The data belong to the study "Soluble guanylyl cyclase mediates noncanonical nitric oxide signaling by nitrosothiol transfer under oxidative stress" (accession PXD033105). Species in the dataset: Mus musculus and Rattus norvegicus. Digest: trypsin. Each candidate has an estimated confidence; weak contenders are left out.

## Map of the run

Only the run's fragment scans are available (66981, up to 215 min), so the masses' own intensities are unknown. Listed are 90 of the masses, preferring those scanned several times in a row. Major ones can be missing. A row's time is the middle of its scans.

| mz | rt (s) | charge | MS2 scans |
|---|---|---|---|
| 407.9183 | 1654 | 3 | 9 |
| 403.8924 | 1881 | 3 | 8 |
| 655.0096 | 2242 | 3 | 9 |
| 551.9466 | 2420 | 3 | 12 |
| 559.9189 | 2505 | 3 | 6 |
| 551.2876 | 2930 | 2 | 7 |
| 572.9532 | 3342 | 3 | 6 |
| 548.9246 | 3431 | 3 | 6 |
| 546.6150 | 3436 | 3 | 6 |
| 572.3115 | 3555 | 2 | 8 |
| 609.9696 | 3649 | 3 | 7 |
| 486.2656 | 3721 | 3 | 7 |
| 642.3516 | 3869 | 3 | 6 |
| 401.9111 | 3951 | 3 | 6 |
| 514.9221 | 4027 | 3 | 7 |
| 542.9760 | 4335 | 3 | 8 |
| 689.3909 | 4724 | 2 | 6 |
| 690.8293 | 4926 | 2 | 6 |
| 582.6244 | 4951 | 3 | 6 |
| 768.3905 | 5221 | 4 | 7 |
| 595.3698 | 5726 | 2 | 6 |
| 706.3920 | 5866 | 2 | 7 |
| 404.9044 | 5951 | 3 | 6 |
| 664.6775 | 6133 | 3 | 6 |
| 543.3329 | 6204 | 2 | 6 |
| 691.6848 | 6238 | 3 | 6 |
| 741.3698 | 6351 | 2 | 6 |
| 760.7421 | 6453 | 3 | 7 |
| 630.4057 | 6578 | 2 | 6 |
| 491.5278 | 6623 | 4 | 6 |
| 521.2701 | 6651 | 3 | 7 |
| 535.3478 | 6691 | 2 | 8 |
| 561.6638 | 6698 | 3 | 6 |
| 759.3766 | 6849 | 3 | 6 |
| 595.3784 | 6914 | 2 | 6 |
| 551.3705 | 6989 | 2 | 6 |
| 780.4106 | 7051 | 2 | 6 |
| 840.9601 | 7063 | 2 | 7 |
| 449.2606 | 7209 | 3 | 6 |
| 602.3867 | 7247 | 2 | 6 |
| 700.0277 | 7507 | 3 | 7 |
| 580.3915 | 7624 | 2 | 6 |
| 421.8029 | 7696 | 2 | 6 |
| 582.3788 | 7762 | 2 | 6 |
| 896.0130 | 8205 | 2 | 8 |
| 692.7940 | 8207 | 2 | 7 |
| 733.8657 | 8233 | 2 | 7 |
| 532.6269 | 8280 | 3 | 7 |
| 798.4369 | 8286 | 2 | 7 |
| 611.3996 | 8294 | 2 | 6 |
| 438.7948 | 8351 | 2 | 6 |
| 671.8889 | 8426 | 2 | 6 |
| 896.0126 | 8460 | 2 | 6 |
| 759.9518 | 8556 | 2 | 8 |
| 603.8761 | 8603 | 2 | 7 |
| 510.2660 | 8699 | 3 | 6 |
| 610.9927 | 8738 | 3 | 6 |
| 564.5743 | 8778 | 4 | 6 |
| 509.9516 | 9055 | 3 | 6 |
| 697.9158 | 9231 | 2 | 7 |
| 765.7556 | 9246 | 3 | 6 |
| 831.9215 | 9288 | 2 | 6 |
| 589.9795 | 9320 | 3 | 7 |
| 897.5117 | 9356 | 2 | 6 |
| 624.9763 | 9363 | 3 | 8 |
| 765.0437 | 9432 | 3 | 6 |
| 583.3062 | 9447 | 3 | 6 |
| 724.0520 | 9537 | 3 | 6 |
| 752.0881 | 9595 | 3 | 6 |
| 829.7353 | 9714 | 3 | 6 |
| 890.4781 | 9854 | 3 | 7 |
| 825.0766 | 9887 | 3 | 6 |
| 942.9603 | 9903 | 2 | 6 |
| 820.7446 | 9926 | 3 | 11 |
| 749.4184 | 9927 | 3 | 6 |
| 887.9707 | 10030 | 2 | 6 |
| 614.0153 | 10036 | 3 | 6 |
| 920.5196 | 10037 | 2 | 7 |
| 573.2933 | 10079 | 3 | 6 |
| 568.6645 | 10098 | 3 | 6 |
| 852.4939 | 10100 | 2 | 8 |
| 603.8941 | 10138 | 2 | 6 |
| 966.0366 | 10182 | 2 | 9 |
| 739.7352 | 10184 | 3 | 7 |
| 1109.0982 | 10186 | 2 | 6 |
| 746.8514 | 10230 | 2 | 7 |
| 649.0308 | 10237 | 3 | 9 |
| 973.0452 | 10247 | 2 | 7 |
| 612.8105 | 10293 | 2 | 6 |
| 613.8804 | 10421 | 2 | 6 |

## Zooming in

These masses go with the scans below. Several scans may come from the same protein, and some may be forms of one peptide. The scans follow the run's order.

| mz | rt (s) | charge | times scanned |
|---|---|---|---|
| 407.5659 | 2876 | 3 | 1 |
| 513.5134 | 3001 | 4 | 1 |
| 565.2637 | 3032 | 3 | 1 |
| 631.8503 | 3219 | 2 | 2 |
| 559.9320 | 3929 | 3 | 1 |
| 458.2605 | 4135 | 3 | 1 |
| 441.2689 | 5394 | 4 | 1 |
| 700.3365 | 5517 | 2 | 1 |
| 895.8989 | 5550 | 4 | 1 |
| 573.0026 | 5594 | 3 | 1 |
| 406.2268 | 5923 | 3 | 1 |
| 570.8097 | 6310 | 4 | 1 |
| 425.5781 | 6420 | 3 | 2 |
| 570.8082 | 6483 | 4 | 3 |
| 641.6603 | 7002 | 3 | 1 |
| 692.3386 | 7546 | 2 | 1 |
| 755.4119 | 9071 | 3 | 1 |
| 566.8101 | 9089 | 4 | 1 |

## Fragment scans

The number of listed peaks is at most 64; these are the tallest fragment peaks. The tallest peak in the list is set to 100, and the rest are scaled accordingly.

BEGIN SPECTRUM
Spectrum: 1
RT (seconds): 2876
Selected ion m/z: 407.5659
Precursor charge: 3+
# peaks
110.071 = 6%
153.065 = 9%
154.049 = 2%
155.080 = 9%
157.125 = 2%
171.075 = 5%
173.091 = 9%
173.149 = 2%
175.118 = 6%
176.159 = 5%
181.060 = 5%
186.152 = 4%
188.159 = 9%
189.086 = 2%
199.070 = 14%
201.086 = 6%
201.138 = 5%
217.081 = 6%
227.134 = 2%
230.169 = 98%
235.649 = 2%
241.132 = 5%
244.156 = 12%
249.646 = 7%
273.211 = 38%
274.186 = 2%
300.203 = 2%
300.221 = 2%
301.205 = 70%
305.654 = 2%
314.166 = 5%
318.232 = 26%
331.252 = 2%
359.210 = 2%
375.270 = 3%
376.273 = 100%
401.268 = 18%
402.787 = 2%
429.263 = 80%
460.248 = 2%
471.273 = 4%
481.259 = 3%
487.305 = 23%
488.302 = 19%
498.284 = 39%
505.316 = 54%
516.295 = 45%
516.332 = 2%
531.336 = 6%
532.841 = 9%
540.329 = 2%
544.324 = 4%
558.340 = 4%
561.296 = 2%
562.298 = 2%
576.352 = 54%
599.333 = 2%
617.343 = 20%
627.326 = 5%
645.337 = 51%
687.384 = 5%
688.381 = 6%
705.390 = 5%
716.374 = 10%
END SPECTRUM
Interpretation: [+229.1629]-AQSEAEK[+229.1629]
Posterior probability: 0.99
Peak annotations: 376.27 (y1), 505.32 (y2), 576.35 (y3), 705.39 (y4), 301.21 (b1), 429.26 (b2), 516.30 (b3), 645.34 (b4), 716.37 (b5), 487.31 (y2-H2O), 244.16 (y2-H2O++), 558.34 (y3-H2O), 687.38 (y4-H2O), 498.28 (b3-H2O), 627.33 (b4-H2O), 273.21 (a1), 401.27 (a2), 488.30 (a3), 617.34 (a4), 688.38 (a5), 173.09 (int EA-CO), 189.09 (int SE-CO), 199.07 (int SE-H2O), 201.09 (int EA), 217.08 (int SE), 230.17 (intact tag)

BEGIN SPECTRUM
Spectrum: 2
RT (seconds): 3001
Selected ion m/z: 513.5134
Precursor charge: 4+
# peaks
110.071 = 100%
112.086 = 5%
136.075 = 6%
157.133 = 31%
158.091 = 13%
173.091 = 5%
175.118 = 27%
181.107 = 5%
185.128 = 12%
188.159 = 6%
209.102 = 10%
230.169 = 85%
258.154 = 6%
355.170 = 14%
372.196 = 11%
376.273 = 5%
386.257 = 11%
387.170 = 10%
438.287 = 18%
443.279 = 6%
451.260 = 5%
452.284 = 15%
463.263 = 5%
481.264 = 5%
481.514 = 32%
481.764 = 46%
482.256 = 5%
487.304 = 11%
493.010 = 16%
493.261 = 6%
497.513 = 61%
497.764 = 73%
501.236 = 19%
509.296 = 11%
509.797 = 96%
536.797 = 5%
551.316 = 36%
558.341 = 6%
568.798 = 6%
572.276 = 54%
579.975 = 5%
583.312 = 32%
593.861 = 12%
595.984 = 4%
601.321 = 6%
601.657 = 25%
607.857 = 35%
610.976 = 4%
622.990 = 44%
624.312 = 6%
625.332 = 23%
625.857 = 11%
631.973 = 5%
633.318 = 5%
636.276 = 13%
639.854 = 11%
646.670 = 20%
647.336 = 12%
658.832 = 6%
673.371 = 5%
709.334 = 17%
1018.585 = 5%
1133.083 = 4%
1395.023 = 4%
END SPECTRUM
Interpretation: [+229.1629]-K[+229.1629]TTNDM[+15.9949]IHAENM[+15.9949]R
Posterior probability: 0.99
Peak annotations: 175.12 (y1), 636.28 (y5), 387.17 (y6++), 452.28 (b4++), 1018.59 (b5), 509.80 (b5++), 583.31 (b6++), 639.85 (b7++), 158.09 (y1-NH3), 258.15 (y2-CH4SO), 372.20 (y3-CH4SO), 501.24 (y4-CH4SO), 572.28 (y5-CH4SO), 709.33 (y6-CH4SO), 355.17 (y6-CH4SO++), 386.26 (b3-H2O++), 443.28 (b4-H2O++), 497.51 (prec-CH4SO++++), 110.07 (imm(H)), 112.09 (imm(R-NH3)), 230.17 (intact tag), 497.76 (prec-CH4SO++++ iso1)

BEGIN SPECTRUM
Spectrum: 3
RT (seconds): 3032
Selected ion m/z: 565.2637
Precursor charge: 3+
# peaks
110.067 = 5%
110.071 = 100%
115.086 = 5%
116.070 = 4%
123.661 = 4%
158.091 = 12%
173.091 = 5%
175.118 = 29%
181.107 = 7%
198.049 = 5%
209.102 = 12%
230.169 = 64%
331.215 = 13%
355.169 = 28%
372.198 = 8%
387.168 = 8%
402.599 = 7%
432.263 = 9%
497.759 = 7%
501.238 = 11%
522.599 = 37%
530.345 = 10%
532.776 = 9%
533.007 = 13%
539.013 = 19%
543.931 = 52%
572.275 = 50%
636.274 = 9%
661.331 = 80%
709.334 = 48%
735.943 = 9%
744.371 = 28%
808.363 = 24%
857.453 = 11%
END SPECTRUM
Relative to scan 2, the neutral mass is about 357.26 Da lighter. The peaks in common include scan 2's y1, y5 and y6++. Shifted by that mass: that scan's b5 to 661.33 (b4 here).
Interpretation: [+229.1629]-TTNDM[+15.9949]IHAENM[+15.9949]R
Posterior probability: 0.99
Peak annotations: 175.12 (y1), 636.27 (y5), 387.17 (y6++), 331.22 (b1), 432.26 (b2), 661.33 (b4), 808.36 (b5), 158.09 (y1-NH3), 372.20 (y3-CH4SO), 501.24 (y4-CH4SO), 572.28 (y5-CH4SO), 709.33 (y6-CH4SO), 355.17 (y6-CH4SO++), 744.37 (b5-CH4SO), 857.45 (b6-CH4SO), 543.93 (prec-CH4SO+++), 110.07 (imm(H)), 230.17 (intact tag)

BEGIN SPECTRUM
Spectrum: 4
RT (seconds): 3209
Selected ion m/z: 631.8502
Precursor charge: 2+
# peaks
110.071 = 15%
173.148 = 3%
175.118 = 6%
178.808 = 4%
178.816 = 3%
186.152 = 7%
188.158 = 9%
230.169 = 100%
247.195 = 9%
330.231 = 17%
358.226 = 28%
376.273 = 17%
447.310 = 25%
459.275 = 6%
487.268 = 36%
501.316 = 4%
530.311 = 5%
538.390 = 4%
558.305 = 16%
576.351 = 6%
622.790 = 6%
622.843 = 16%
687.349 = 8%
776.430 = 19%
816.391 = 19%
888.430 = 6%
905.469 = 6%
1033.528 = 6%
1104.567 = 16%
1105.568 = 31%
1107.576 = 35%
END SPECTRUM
Interpretation: [+229.1629]-QEAEEAK[+229.1629]
Posterior probability: 0.99
Peak annotations: 376.27 (y1), 447.31 (y2), 576.35 (y3), 776.43 (y5), 905.47 (y6), 358.23 (b1), 487.27 (b2), 558.31 (b3), 687.35 (b4), 816.39 (b5), 330.23 (a1), 459.28 (a2), 530.31 (a3), 622.84 (prec-H2O++), 230.17 (intact tag)

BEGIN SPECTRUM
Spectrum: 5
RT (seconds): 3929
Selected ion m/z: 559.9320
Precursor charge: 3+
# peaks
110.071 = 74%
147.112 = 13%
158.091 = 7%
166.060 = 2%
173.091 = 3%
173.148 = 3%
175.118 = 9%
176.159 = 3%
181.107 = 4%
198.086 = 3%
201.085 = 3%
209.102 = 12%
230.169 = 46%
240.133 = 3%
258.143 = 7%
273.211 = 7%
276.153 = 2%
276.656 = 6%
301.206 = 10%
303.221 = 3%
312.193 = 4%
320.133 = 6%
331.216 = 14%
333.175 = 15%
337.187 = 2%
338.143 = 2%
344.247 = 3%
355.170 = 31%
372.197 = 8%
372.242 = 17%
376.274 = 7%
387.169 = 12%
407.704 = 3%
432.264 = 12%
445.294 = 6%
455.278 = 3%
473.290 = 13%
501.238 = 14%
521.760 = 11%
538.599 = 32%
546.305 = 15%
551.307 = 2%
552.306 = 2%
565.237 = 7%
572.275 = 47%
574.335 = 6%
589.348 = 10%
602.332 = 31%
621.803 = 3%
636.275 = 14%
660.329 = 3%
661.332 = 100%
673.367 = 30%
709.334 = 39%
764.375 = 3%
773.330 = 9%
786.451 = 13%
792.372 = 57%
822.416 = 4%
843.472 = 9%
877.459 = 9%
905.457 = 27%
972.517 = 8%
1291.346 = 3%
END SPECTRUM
Against scan 3, the neutral mass is about 16.00 Da lighter. The peaks in common include scan 3's b1, b2, b4, y1, y5 and y6++. Moved by the same mass: scan 3's b5 to 792.37.
Interpretation: [+229.1629]-TTNDMIHAENM[+15.9949]R
Posterior probability: 0.99
Peak annotations: 175.12 (y1), 565.24 (y4), 636.28 (y5), 773.33 (y6), 387.17 (y6++), 331.22 (b1), 432.26 (b2), 546.31 (b3), 661.33 (b4), 792.37 (b5), 905.46 (b6), 521.76 (b7++), 621.80 (b9++), 158.09 (y1-NH3), 372.20 (y3-CH4SO), 501.24 (y4-CH4SO), 572.28 (y5-CH4SO), 709.33 (y6-CH4SO), 355.17 (y6-CH4SO++), 822.42 (y7-CH4SO), 303.22 (a1), 764.38 (a5), 877.46 (a6), 538.60 (prec-CH4SO+++), 173.09 (int AE-CO), 181.11 (int HA-CO), 201.09 (int AE), 209.10 (int HA), 320.13 (int HAE-H2O), 338.14 (int HAE), 110.07 (imm(H)), 230.17 (intact tag)

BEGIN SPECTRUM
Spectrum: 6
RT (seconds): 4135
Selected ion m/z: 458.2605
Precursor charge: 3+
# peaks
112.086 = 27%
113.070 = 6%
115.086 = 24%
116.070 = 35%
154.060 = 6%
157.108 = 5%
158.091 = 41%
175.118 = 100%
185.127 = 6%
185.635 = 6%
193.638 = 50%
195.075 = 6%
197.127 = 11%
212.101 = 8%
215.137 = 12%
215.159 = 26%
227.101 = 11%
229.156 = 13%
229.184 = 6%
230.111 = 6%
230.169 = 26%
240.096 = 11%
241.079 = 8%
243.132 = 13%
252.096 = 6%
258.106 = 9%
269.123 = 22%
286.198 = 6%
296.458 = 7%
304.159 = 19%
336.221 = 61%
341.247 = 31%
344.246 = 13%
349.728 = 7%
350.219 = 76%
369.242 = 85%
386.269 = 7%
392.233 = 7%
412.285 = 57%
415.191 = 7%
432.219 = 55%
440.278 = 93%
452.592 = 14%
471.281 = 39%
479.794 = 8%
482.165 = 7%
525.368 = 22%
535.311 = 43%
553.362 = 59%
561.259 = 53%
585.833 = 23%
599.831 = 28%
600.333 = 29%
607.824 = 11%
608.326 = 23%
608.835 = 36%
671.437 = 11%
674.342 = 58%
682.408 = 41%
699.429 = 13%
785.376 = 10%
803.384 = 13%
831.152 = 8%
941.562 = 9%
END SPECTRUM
Interpretation: [+229.1629]-RALELEQER
Posterior probability: 0.99
Peak annotations: 175.12 (y1), 304.16 (y2), 432.22 (y3), 561.26 (y4), 674.34 (y5), 803.38 (y6), 386.27 (b1), 193.64 (b1++), 229.16 (b2++), 699.43 (b4), 350.22 (b4++), 941.56 (b6), 471.28 (b6++), 535.31 (b7++), 599.83 (b8++), 157.11 (y1-H2O), 158.09 (y1-NH3), 415.19 (y3-NH3), 785.38 (y6-H2O), 440.28 (b2-NH3), 553.36 (b3-NH3), 682.41 (b4-NH3), 671.44 (a4), 185.13 (int AL), 215.14 (int LE-CO), 230.11 (int EQ-CO), 240.10 (int EQ-H2O), 243.13 (int LE), 258.11 (int EQ), 112.09 (imm(R-NH3)), 230.17 (intact tag), 600.33 (b8++ iso1)

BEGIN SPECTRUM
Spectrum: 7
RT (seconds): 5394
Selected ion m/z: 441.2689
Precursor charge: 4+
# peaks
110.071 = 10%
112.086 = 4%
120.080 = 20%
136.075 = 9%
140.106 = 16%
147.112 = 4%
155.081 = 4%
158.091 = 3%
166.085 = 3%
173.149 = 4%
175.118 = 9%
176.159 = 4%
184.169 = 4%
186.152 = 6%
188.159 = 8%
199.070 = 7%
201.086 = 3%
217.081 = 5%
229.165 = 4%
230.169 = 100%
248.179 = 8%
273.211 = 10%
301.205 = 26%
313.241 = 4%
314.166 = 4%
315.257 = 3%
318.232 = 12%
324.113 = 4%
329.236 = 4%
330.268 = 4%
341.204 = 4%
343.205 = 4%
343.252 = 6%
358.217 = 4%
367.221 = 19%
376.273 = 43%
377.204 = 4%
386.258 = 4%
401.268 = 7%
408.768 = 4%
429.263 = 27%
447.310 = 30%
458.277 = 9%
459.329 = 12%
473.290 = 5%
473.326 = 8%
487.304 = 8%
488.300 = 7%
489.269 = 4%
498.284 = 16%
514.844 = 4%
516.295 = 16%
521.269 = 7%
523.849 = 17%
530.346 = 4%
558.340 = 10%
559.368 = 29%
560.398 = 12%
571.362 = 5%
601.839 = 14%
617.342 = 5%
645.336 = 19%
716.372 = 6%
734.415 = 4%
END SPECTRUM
Compared with scan 1, the neutral mass is about 541.37 Da heavier. Recurring here: that scan's b1, b2, b3, b4, b5 and y1.
Interpretation: [+229.1629]-AQSEAEK[+229.1629]LAK[+229.1629]
Posterior probability: 0.99
Peak annotations: 376.27 (y1), 447.31 (y2), 560.40 (y3), 459.33 (y4++), 523.85 (y5++), 559.37 (y6++), 301.21 (b1), 429.26 (b2), 516.30 (b3), 645.34 (b4), 716.37 (b5), 601.84 (b7++), 514.84 (y5-H2O++), 498.28 (b3-H2O), 273.21 (a1), 401.27 (a2), 488.30 (a3), 617.34 (a4), 199.07 (int SE-H2O), 201.09 (int EA), 217.08 (int SE), 487.30 (int EK[+229.1629]), 558.34 (int AEK[+229.1629]), 230.17 (intact tag)

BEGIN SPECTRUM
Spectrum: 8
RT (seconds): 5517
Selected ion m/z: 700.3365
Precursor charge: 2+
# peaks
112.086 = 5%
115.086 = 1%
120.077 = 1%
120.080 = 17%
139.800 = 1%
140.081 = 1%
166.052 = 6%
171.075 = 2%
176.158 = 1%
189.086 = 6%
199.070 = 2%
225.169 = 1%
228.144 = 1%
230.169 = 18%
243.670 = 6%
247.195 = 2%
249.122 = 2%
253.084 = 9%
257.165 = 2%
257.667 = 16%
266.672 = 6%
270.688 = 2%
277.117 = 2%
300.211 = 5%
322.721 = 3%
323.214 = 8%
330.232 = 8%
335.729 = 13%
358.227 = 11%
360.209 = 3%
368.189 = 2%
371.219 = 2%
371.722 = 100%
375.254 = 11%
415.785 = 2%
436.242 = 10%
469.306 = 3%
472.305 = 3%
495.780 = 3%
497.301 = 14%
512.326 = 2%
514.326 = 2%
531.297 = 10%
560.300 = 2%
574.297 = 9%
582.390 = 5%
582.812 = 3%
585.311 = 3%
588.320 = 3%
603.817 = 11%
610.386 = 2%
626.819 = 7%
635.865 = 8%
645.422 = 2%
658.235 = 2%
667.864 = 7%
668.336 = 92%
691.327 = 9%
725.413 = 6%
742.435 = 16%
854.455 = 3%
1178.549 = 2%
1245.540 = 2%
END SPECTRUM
Interpretation: [+229.1629]-QRIDEFESM[+15.9949]
Posterior probability: 0.99
Peak annotations: 166.05 (y1), 253.08 (y2), 658.24 (y5), 358.23 (b1), 514.33 (b2), 742.44 (b4), 371.72 (b4++), 436.24 (b5++), 574.30 (b7++), 189.09 (y2-CH4SO), 497.30 (b2-NH3), 610.39 (b3-NH3), 725.41 (b4-NH3), 854.46 (b5-NH3), 330.23 (a1), 668.34 (prec-CH4SO++), 691.33 (prec-H2O++), 249.12 (int EF-CO), 277.12 (int EF), 112.09 (imm(R-NH3)), 120.08 (imm(F)), 230.17 (intact tag)

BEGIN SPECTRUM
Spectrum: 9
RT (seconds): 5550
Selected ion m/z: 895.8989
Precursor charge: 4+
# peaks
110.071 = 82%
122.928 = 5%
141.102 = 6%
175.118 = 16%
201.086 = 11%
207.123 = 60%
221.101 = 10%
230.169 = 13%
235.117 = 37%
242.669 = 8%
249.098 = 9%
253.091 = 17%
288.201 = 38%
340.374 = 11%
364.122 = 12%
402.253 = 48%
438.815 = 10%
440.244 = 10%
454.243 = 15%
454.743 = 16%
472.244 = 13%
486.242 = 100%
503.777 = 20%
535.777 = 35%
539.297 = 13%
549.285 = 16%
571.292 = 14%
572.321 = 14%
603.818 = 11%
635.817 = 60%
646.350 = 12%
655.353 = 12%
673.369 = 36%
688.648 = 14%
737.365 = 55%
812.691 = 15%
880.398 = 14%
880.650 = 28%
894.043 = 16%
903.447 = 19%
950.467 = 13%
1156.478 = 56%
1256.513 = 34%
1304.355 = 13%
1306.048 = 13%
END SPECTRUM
Interpretation: [+229.1629]-TAM[+15.9949]STPHVAEPAENEHDEQDENGAEASAELR
Posterior probability: 0.90
Peak annotations: 175.12 (y1), 288.20 (y2), 646.35 (y6), 903.45 (y9), 402.25 (b2), 549.29 (b3), 737.37 (b5), 486.24 (b7++), 535.78 (b8++), 571.29 (b9++), 635.82 (b10++), 572.32 (b4-CH4SO), 673.37 (b5-CH4SO), 201.09 (int AE), 207.12 (int PH-CO), 235.12 (int PH), 253.09 (int HD), 110.07 (imm(H)), 230.17 (intact tag)

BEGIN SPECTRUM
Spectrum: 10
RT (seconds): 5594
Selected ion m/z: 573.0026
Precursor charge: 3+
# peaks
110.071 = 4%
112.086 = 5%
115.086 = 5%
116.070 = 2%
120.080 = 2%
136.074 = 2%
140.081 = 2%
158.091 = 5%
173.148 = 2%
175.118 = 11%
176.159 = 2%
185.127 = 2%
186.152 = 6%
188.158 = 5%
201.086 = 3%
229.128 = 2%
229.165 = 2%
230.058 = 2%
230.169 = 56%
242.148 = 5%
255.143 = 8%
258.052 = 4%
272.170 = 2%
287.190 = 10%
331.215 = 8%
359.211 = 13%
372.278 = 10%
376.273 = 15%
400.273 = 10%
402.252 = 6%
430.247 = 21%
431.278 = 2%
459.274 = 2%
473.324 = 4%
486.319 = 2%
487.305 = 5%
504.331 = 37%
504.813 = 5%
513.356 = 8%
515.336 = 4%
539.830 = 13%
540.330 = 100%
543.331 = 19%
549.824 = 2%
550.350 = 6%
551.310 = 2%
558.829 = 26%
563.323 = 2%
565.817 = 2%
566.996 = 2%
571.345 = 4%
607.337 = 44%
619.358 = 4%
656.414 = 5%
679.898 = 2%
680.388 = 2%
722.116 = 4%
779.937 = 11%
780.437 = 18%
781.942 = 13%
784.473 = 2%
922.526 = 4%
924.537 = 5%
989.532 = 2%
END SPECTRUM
Interpretation: [+229.1629]-EALLQASRDQK[+229.1629]
Posterior probability: 0.99
Peak annotations: 376.27 (y1), 504.33 (y2), 619.36 (y3), 679.90 (y10++), 359.21 (b1), 430.25 (b2), 543.33 (b3), 656.41 (b4), 784.47 (b5), 549.82 (b8++), 607.34 (b9++), 486.32 (y2-H2O), 487.31 (y2-NH3), 924.54 (b7-H2O), 331.22 (a1), 402.25 (a2), 515.34 (a3), 567.00 (prec-H2O+++), 112.09 (imm(R-NH3)), 230.17 (intact tag)

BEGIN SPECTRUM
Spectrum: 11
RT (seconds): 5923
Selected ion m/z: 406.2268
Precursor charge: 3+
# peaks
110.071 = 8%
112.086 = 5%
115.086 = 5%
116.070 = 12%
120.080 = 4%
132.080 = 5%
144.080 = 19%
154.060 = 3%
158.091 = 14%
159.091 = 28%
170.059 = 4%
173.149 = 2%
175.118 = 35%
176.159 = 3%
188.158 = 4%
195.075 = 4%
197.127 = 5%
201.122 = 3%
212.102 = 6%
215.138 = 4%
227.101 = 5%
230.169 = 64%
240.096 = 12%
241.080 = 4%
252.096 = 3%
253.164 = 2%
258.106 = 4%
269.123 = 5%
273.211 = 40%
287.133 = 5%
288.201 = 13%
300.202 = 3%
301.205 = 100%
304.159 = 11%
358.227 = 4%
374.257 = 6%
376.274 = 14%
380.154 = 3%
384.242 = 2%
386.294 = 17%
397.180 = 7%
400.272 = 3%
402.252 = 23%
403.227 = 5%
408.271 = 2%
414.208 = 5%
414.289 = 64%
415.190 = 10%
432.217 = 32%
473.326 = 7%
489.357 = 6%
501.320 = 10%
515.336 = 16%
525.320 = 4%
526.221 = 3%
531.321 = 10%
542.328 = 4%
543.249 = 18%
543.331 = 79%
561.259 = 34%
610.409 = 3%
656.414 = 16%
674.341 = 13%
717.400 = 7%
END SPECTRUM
Against scan 6, this peptide measures about 156.10 Da lighter. The peaks in common include scan 6's y1, y2, y3, y4 and y5. Shifted by that mass: that scan's b4 to 543.33 (b3 here).
Interpretation: [+229.1629]-ALELEQER
Posterior probability: 0.99
Peak annotations: 175.12 (y1), 304.16 (y2), 432.22 (y3), 561.26 (y4), 674.34 (y5), 301.21 (b1), 414.29 (b2), 543.33 (b3), 656.41 (b4), 158.09 (y1-NH3), 287.13 (y2-NH3), 414.21 (y3-H2O), 415.19 (y3-NH3), 543.25 (y4-H2O), 525.32 (b3-H2O), 273.21 (a1), 386.29 (a2), 515.34 (a3), 240.10 (int EQ-H2O), 258.11 (int EQ), 112.09 (imm(R-NH3)), 230.17 (intact tag)

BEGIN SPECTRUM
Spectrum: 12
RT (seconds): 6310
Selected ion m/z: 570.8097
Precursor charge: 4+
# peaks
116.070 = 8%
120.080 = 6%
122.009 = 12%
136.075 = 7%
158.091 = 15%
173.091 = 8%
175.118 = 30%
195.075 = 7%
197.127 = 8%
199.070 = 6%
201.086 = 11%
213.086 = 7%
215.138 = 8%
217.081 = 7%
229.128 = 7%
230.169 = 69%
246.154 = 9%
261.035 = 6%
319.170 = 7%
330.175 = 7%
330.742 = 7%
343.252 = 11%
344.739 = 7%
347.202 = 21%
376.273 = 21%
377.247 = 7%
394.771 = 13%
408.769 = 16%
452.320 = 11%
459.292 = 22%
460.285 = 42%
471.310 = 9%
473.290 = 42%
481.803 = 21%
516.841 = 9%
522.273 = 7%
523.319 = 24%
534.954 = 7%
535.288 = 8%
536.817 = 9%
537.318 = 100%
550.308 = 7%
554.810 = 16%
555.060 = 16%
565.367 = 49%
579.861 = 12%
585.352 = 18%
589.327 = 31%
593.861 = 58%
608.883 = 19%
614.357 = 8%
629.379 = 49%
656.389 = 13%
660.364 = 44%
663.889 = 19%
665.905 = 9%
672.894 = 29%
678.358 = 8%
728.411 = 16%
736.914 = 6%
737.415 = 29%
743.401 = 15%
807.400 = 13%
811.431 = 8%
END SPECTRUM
Interpretation: [+229.1629]-K[+229.1629]TQEQLASEM[+15.9949]AELTAR
Posterior probability: 0.99
Peak annotations: 175.12 (y1), 246.15 (y2), 347.20 (y3), 460.29 (y4), 589.33 (y5), 660.36 (y6), 807.40 (y7), 344.74 (b2++), 408.77 (b3++), 473.29 (b4++), 537.32 (b5++), 593.86 (b6++), 629.38 (b7++), 672.89 (b8++), 737.42 (b9++), 158.09 (y1-NH3), 229.13 (y2-NH3), 330.18 (y3-NH3), 743.40 (y7-CH4SO), 585.35 (b6-NH3++), 663.89 (b8-H2O++), 728.41 (b9-H2O++), 554.81 (prec-CH4SO++++), 173.09 (int TA), 197.13 (int LT-H2O), 199.07 (int SE-H2O), 201.09 (int AE), 215.14 (int LT), 217.08 (int SE), 230.17 (intact tag), 555.06 (prec-CH4SO++++ iso1)

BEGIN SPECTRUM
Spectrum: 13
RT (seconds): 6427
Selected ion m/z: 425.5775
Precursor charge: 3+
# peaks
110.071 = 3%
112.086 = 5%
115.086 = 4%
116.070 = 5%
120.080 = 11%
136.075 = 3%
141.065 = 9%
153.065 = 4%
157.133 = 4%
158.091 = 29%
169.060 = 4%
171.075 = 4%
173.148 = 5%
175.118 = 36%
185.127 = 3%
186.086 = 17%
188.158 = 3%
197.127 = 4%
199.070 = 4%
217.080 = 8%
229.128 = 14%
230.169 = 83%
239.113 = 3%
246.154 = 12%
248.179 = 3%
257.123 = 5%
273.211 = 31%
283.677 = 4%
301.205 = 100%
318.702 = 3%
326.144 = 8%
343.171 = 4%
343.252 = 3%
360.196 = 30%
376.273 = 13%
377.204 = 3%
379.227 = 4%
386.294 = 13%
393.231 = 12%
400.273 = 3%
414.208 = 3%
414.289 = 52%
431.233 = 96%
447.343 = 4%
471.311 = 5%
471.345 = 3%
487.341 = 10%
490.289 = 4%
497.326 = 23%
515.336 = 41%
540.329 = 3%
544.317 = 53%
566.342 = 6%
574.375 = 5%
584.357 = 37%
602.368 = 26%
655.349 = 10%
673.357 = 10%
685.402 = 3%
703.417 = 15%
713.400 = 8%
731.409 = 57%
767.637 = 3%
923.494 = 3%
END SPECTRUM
Interpretation: [+229.1629]-ALTSELANAR
Posterior probability: 0.99
Peak annotations: 175.12 (y1), 246.15 (y2), 360.20 (y3), 431.23 (y4), 544.32 (y5), 673.36 (y6), 301.21 (b1), 414.29 (b2), 515.34 (b3), 602.37 (b4), 731.41 (b5), 158.09 (y1-NH3), 229.13 (y2-NH3), 343.17 (y3-NH3), 414.21 (y4-NH3), 655.35 (y6-H2O), 497.33 (b3-H2O), 584.36 (b4-H2O), 713.40 (b5-H2O), 273.21 (a1), 386.29 (a2), 487.34 (a3), 574.38 (a4), 703.42 (a5), 157.13 (int LA-CO), 185.13 (int LA), 186.09 (int AN), 199.07 (int SE-H2O), 217.08 (int SE), 257.12 (int ANA), 112.09 (imm(R-NH3)), 230.17 (intact tag)

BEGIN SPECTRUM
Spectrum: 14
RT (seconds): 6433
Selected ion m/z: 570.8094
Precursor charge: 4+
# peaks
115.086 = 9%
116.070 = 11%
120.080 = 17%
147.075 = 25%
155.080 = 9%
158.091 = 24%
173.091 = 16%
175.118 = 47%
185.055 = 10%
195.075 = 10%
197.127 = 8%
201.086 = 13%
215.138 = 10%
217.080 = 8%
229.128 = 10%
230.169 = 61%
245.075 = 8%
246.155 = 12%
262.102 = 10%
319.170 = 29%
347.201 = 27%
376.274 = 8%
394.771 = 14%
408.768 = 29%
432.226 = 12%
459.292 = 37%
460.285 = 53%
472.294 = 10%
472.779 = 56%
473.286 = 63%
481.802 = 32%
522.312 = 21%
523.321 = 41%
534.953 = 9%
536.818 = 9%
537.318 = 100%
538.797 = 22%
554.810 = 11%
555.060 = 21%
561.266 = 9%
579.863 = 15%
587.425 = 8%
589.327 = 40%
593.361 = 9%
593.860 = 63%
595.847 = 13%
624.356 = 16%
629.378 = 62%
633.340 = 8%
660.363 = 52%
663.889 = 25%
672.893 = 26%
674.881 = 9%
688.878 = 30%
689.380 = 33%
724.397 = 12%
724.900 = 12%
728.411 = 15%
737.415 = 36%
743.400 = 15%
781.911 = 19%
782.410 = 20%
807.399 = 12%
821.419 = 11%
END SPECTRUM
The same precursor as scan 12, but 2 min later. Shared peaks include scan 12's b9++, y1, y2, y3, y4, y5, y6 and y7.
Interpretation: [+229.1629]-K[+229.1629]TQEQLASEM[+15.9949]AELTAR
Posterior probability: 0.99
Peak annotations: 175.12 (y1), 246.16 (y2), 347.20 (y3), 460.29 (y4), 589.33 (y5), 660.36 (y6), 807.40 (y7), 587.43 (b1), 408.77 (b3++), 473.29 (b4++), 537.32 (b5++), 593.86 (b6++), 629.38 (b7++), 672.89 (b8++), 737.42 (b9++), 158.09 (y1-NH3), 229.13 (y2-NH3), 743.40 (y7-CH4SO), 663.89 (b8-H2O++), 728.41 (b9-H2O++), 554.81 (prec-CH4SO++++), 155.08 (int TA-H2O), 173.09 (int TA), 197.13 (int LT-H2O), 201.09 (int AE), 215.14 (int LT), 217.08 (int SE), 230.17 (intact tag), 555.06 (prec-CH4SO++++ iso1)

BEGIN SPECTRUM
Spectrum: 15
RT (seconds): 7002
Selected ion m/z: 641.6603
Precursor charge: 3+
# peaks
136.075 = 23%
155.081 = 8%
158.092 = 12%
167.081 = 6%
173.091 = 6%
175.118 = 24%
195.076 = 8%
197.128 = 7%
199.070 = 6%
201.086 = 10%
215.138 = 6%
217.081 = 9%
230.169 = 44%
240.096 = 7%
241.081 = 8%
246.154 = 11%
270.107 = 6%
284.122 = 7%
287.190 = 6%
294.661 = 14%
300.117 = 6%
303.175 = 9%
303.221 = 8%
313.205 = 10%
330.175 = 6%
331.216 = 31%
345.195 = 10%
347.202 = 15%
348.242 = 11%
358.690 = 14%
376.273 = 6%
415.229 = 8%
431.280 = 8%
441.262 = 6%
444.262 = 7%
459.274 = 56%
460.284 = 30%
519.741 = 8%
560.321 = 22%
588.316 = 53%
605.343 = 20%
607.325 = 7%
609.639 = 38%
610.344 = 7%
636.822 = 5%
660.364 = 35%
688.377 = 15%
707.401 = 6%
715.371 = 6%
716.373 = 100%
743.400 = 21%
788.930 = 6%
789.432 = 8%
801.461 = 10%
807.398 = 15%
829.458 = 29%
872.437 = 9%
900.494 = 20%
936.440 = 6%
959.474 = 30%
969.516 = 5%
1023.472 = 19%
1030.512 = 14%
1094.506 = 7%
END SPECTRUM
Against scan 14, this peptide measures about 357.25 Da lighter. The peaks in common include scan 14's y1, y2, y3, y4, y6 and y7.
Interpretation: [+229.1629]-TQEQLASEM[+15.9949]AELTAR
Posterior probability: 0.99
Peak annotations: 175.12 (y1), 246.15 (y2), 347.20 (y3), 460.28 (y4), 660.36 (y6), 807.40 (y7), 936.44 (y8), 1023.47 (y9), 1094.51 (y10), 331.22 (b1), 459.27 (b2), 588.32 (b3), 716.37 (b4), 829.46 (b5), 900.49 (b6), 158.09 (y1-NH3), 330.18 (y3-NH3), 743.40 (y7-CH4SO), 872.44 (y8-CH4SO), 959.47 (y9-CH4SO), 1030.51 (y10-CH4SO), 441.26 (b2-H2O), 969.52 (b7-H2O), 303.22 (a1), 431.28 (a2), 560.32 (a3), 688.38 (a4), 801.46 (a5), 155.08 (int TA-H2O), 173.09 (int TA), 197.13 (int LT-H2O), 199.07 (int SE-H2O), 201.09 (int AE), 215.14 (int LT), 217.08 (int SE), 230.17 (intact tag)

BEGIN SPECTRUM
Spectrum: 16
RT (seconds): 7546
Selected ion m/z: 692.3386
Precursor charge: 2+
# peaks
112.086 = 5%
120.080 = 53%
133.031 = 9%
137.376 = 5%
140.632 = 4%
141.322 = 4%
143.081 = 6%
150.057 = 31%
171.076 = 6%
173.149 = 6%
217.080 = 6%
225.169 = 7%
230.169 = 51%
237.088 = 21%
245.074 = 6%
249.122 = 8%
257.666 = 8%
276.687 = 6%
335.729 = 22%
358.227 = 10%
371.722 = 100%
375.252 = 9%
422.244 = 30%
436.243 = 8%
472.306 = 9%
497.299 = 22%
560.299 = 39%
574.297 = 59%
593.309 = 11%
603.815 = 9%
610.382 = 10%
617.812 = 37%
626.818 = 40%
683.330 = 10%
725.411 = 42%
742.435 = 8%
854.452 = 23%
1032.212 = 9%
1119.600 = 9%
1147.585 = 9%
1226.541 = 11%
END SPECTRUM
Relative to scan 8, the neutral mass is about 16.00 Da lighter. Shared peaks include that scan's b1, b4, b4++, b5++ and b7++. Shifted by that mass: that scan's y1 to 150.06, y2 to 237.09.
Interpretation: [+229.1629]-QRIDEFESM
Posterior probability: 0.95
Peak annotations: 150.06 (y1), 237.09 (y2), 358.23 (b1), 742.44 (b4), 371.72 (b4++), 436.24 (b5++), 1147.59 (b7), 574.30 (b7++), 617.81 (b8++), 497.30 (b2-NH3), 610.38 (b3-NH3), 725.41 (b4-NH3), 854.45 (b5-NH3), 683.33 (prec-H2O++), 217.08 (int ES), 245.07 (int DE), 112.09 (imm(R-NH3)), 120.08 (imm(F)), 230.17 (intact tag)

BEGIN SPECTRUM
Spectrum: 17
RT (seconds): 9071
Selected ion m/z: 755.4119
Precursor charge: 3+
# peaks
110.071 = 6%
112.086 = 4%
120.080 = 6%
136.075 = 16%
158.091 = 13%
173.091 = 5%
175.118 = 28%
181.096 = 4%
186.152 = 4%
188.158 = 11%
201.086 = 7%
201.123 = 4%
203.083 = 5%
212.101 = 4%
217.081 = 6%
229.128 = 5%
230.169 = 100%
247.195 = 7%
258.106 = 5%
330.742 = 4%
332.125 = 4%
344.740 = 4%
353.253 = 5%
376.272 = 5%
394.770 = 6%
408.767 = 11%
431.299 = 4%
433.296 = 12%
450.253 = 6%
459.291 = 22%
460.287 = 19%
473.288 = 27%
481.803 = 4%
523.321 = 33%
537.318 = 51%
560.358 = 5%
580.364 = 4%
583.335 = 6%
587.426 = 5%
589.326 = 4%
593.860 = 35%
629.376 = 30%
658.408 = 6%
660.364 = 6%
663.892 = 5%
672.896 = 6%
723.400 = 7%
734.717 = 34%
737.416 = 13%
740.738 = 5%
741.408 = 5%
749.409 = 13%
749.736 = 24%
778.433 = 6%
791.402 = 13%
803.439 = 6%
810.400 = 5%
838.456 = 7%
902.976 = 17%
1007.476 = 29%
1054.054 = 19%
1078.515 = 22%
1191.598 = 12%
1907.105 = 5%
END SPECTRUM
Relative to scan 14, this peptide measures about 15.99 Da lighter. Shared peaks include scan 14's b6++, b7++, b8++, b9++, y1, y4, y5 and y6. Shifted by that mass: that scan's y7 to 791.40.
Interpretation: [+229.1629]-K[+229.1629]TQEQLASEMAELTAR
Posterior probability: 0.99
Peak annotations: 175.12 (y1), 460.29 (y4), 589.33 (y5), 660.36 (y6), 791.40 (y7), 1007.48 (y9), 1078.52 (y10), 1191.60 (y11), 587.43 (b1), 344.74 (b2++), 408.77 (b3++), 473.29 (b4++), 537.32 (b5++), 593.86 (b6++), 629.38 (b7++), 672.90 (b8++), 737.42 (b9++), 838.46 (b11++), 902.98 (b12++), 158.09 (y1-NH3), 229.13 (y2-NH3), 663.89 (b8-H2O++), 749.41 (prec-H2O+++), 749.74 (prec-NH3+++), 173.09 (int TA), 201.09 (int AE), 203.08 (int MA), 217.08 (int SE), 258.11 (int QE), 332.13 (int EMA), 112.09 (imm(R-NH3)), 230.17 (intact tag)

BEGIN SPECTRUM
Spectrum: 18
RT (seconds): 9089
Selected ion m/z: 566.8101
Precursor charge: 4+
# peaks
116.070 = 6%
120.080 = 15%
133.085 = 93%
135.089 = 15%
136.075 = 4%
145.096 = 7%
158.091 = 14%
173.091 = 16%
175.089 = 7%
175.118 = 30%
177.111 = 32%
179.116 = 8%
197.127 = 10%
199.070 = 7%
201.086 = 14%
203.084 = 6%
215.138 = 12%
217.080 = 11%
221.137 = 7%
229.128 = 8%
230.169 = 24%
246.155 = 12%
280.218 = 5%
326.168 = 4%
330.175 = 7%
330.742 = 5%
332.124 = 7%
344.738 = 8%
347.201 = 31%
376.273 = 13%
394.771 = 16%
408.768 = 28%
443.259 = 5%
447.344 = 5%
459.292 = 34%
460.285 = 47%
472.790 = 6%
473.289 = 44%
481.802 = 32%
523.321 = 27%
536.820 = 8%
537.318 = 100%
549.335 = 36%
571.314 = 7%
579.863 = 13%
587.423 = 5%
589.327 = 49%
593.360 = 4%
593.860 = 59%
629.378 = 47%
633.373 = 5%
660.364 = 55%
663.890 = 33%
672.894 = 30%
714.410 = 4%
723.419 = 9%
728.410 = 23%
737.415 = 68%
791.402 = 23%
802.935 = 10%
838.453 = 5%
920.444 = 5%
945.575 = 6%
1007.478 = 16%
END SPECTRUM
The same neutral mass as scan 17, at another charge and at about the same time. Recurring here: scan 17's b9++, b11++, y1, y4, y5, y6, y7 and y9.
Interpretation: [+229.1629]-K[+229.1629]TQEQLASEMAELTAR
Posterior probability: 0.99
Peak annotations: 175.12 (y1), 246.16 (y2), 347.20 (y3), 460.29 (y4), 589.33 (y5), 660.36 (y6), 791.40 (y7), 920.44 (y8), 1007.48 (y9), 587.42 (b1), 344.74 (b2++), 408.77 (b3++), 945.58 (b4), 473.29 (b4++), 537.32 (b5++), 593.86 (b6++), 629.38 (b7++), 672.89 (b8++), 737.42 (b9++), 802.94 (b10++), 838.45 (b11++), 158.09 (y1-NH3), 229.13 (y2-NH3), 330.18 (y3-NH3), 443.26 (y4-NH3), 571.31 (y5-H2O), 663.89 (b8-H2O++), 728.41 (b9-H2O++), 145.10 (int TA-CO), 173.09 (int TA), 175.09 (int MA-CO), 197.13 (int LT-H2O), 199.07 (int SE-H2O), 201.09 (int AE), 203.08 (int MA), 215.14 (int LT), 217.08 (int SE), 332.12 (int EMA), 230.17 (intact tag)

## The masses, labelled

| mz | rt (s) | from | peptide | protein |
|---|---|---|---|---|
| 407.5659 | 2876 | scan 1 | [+229.1629]-AQSEAEK[+229.1629] | Msn (or a close relative) |
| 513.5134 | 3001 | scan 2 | [+229.1629]-K[+229.1629]TTNDM[+15.9949]IHAENM[+15.9949]R | Msn |
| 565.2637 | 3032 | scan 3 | [+229.1629]-TTNDM[+15.9949]IHAENM[+15.9949]R | Msn |
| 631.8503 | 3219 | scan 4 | [+229.1629]-QEAEEAK[+229.1629] | Msn |
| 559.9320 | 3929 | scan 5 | [+229.1629]-TTNDMIHAENM[+15.9949]R | Msn |
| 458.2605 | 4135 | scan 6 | [+229.1629]-RALELEQER | Msn |
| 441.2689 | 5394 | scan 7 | [+229.1629]-AQSEAEK[+229.1629]LAK[+229.1629] | Msn |
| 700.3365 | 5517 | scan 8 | [+229.1629]-QRIDEFESM[+15.9949] | Msn (or a close relative) |
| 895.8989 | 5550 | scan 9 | [+229.1629]-TAM[+15.9949]STPHVAEPAENEHDEQDENGAEASAELR | Msn |
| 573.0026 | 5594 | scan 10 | [+229.1629]-EALLQASRDQK[+229.1629] | Msn |
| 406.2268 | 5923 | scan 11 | [+229.1629]-ALELEQER | Msn (or a close relative) |
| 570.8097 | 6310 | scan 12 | [+229.1629]-K[+229.1629]TQEQLASEM[+15.9949]AELTAR | Msn |
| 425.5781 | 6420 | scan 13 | [+229.1629]-ALTSELANAR | Msn |
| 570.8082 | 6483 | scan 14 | [+229.1629]-K[+229.1629]TQEQLASEM[+15.9949]AELTAR | Msn |
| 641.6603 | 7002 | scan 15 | [+229.1629]-TQEQLASEM[+15.9949]AELTAR | Msn |
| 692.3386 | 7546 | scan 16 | [+229.1629]-QRIDEFESM | Msn (or a close relative) |
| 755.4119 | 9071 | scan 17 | [+229.1629]-K[+229.1629]TQEQLASEMAELTAR | Msn |
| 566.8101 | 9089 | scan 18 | [+229.1629]-K[+229.1629]TQEQLASEMAELTAR | Msn |

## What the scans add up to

- Scans 1, 2, 3, 4, 5, 6, 7, 8, 9, 10, 11, 12, 13, 14, 15, 16, 17 and 18: 13 peptides of Moesin (Msn, O35763, Rattus norvegicus). These scans cover residues 371-379, 382-391, 394-427, 465-495, 524-533, 538-550 and 569-577 of its 577 residues. 3 of the peptides could also come from a close relative.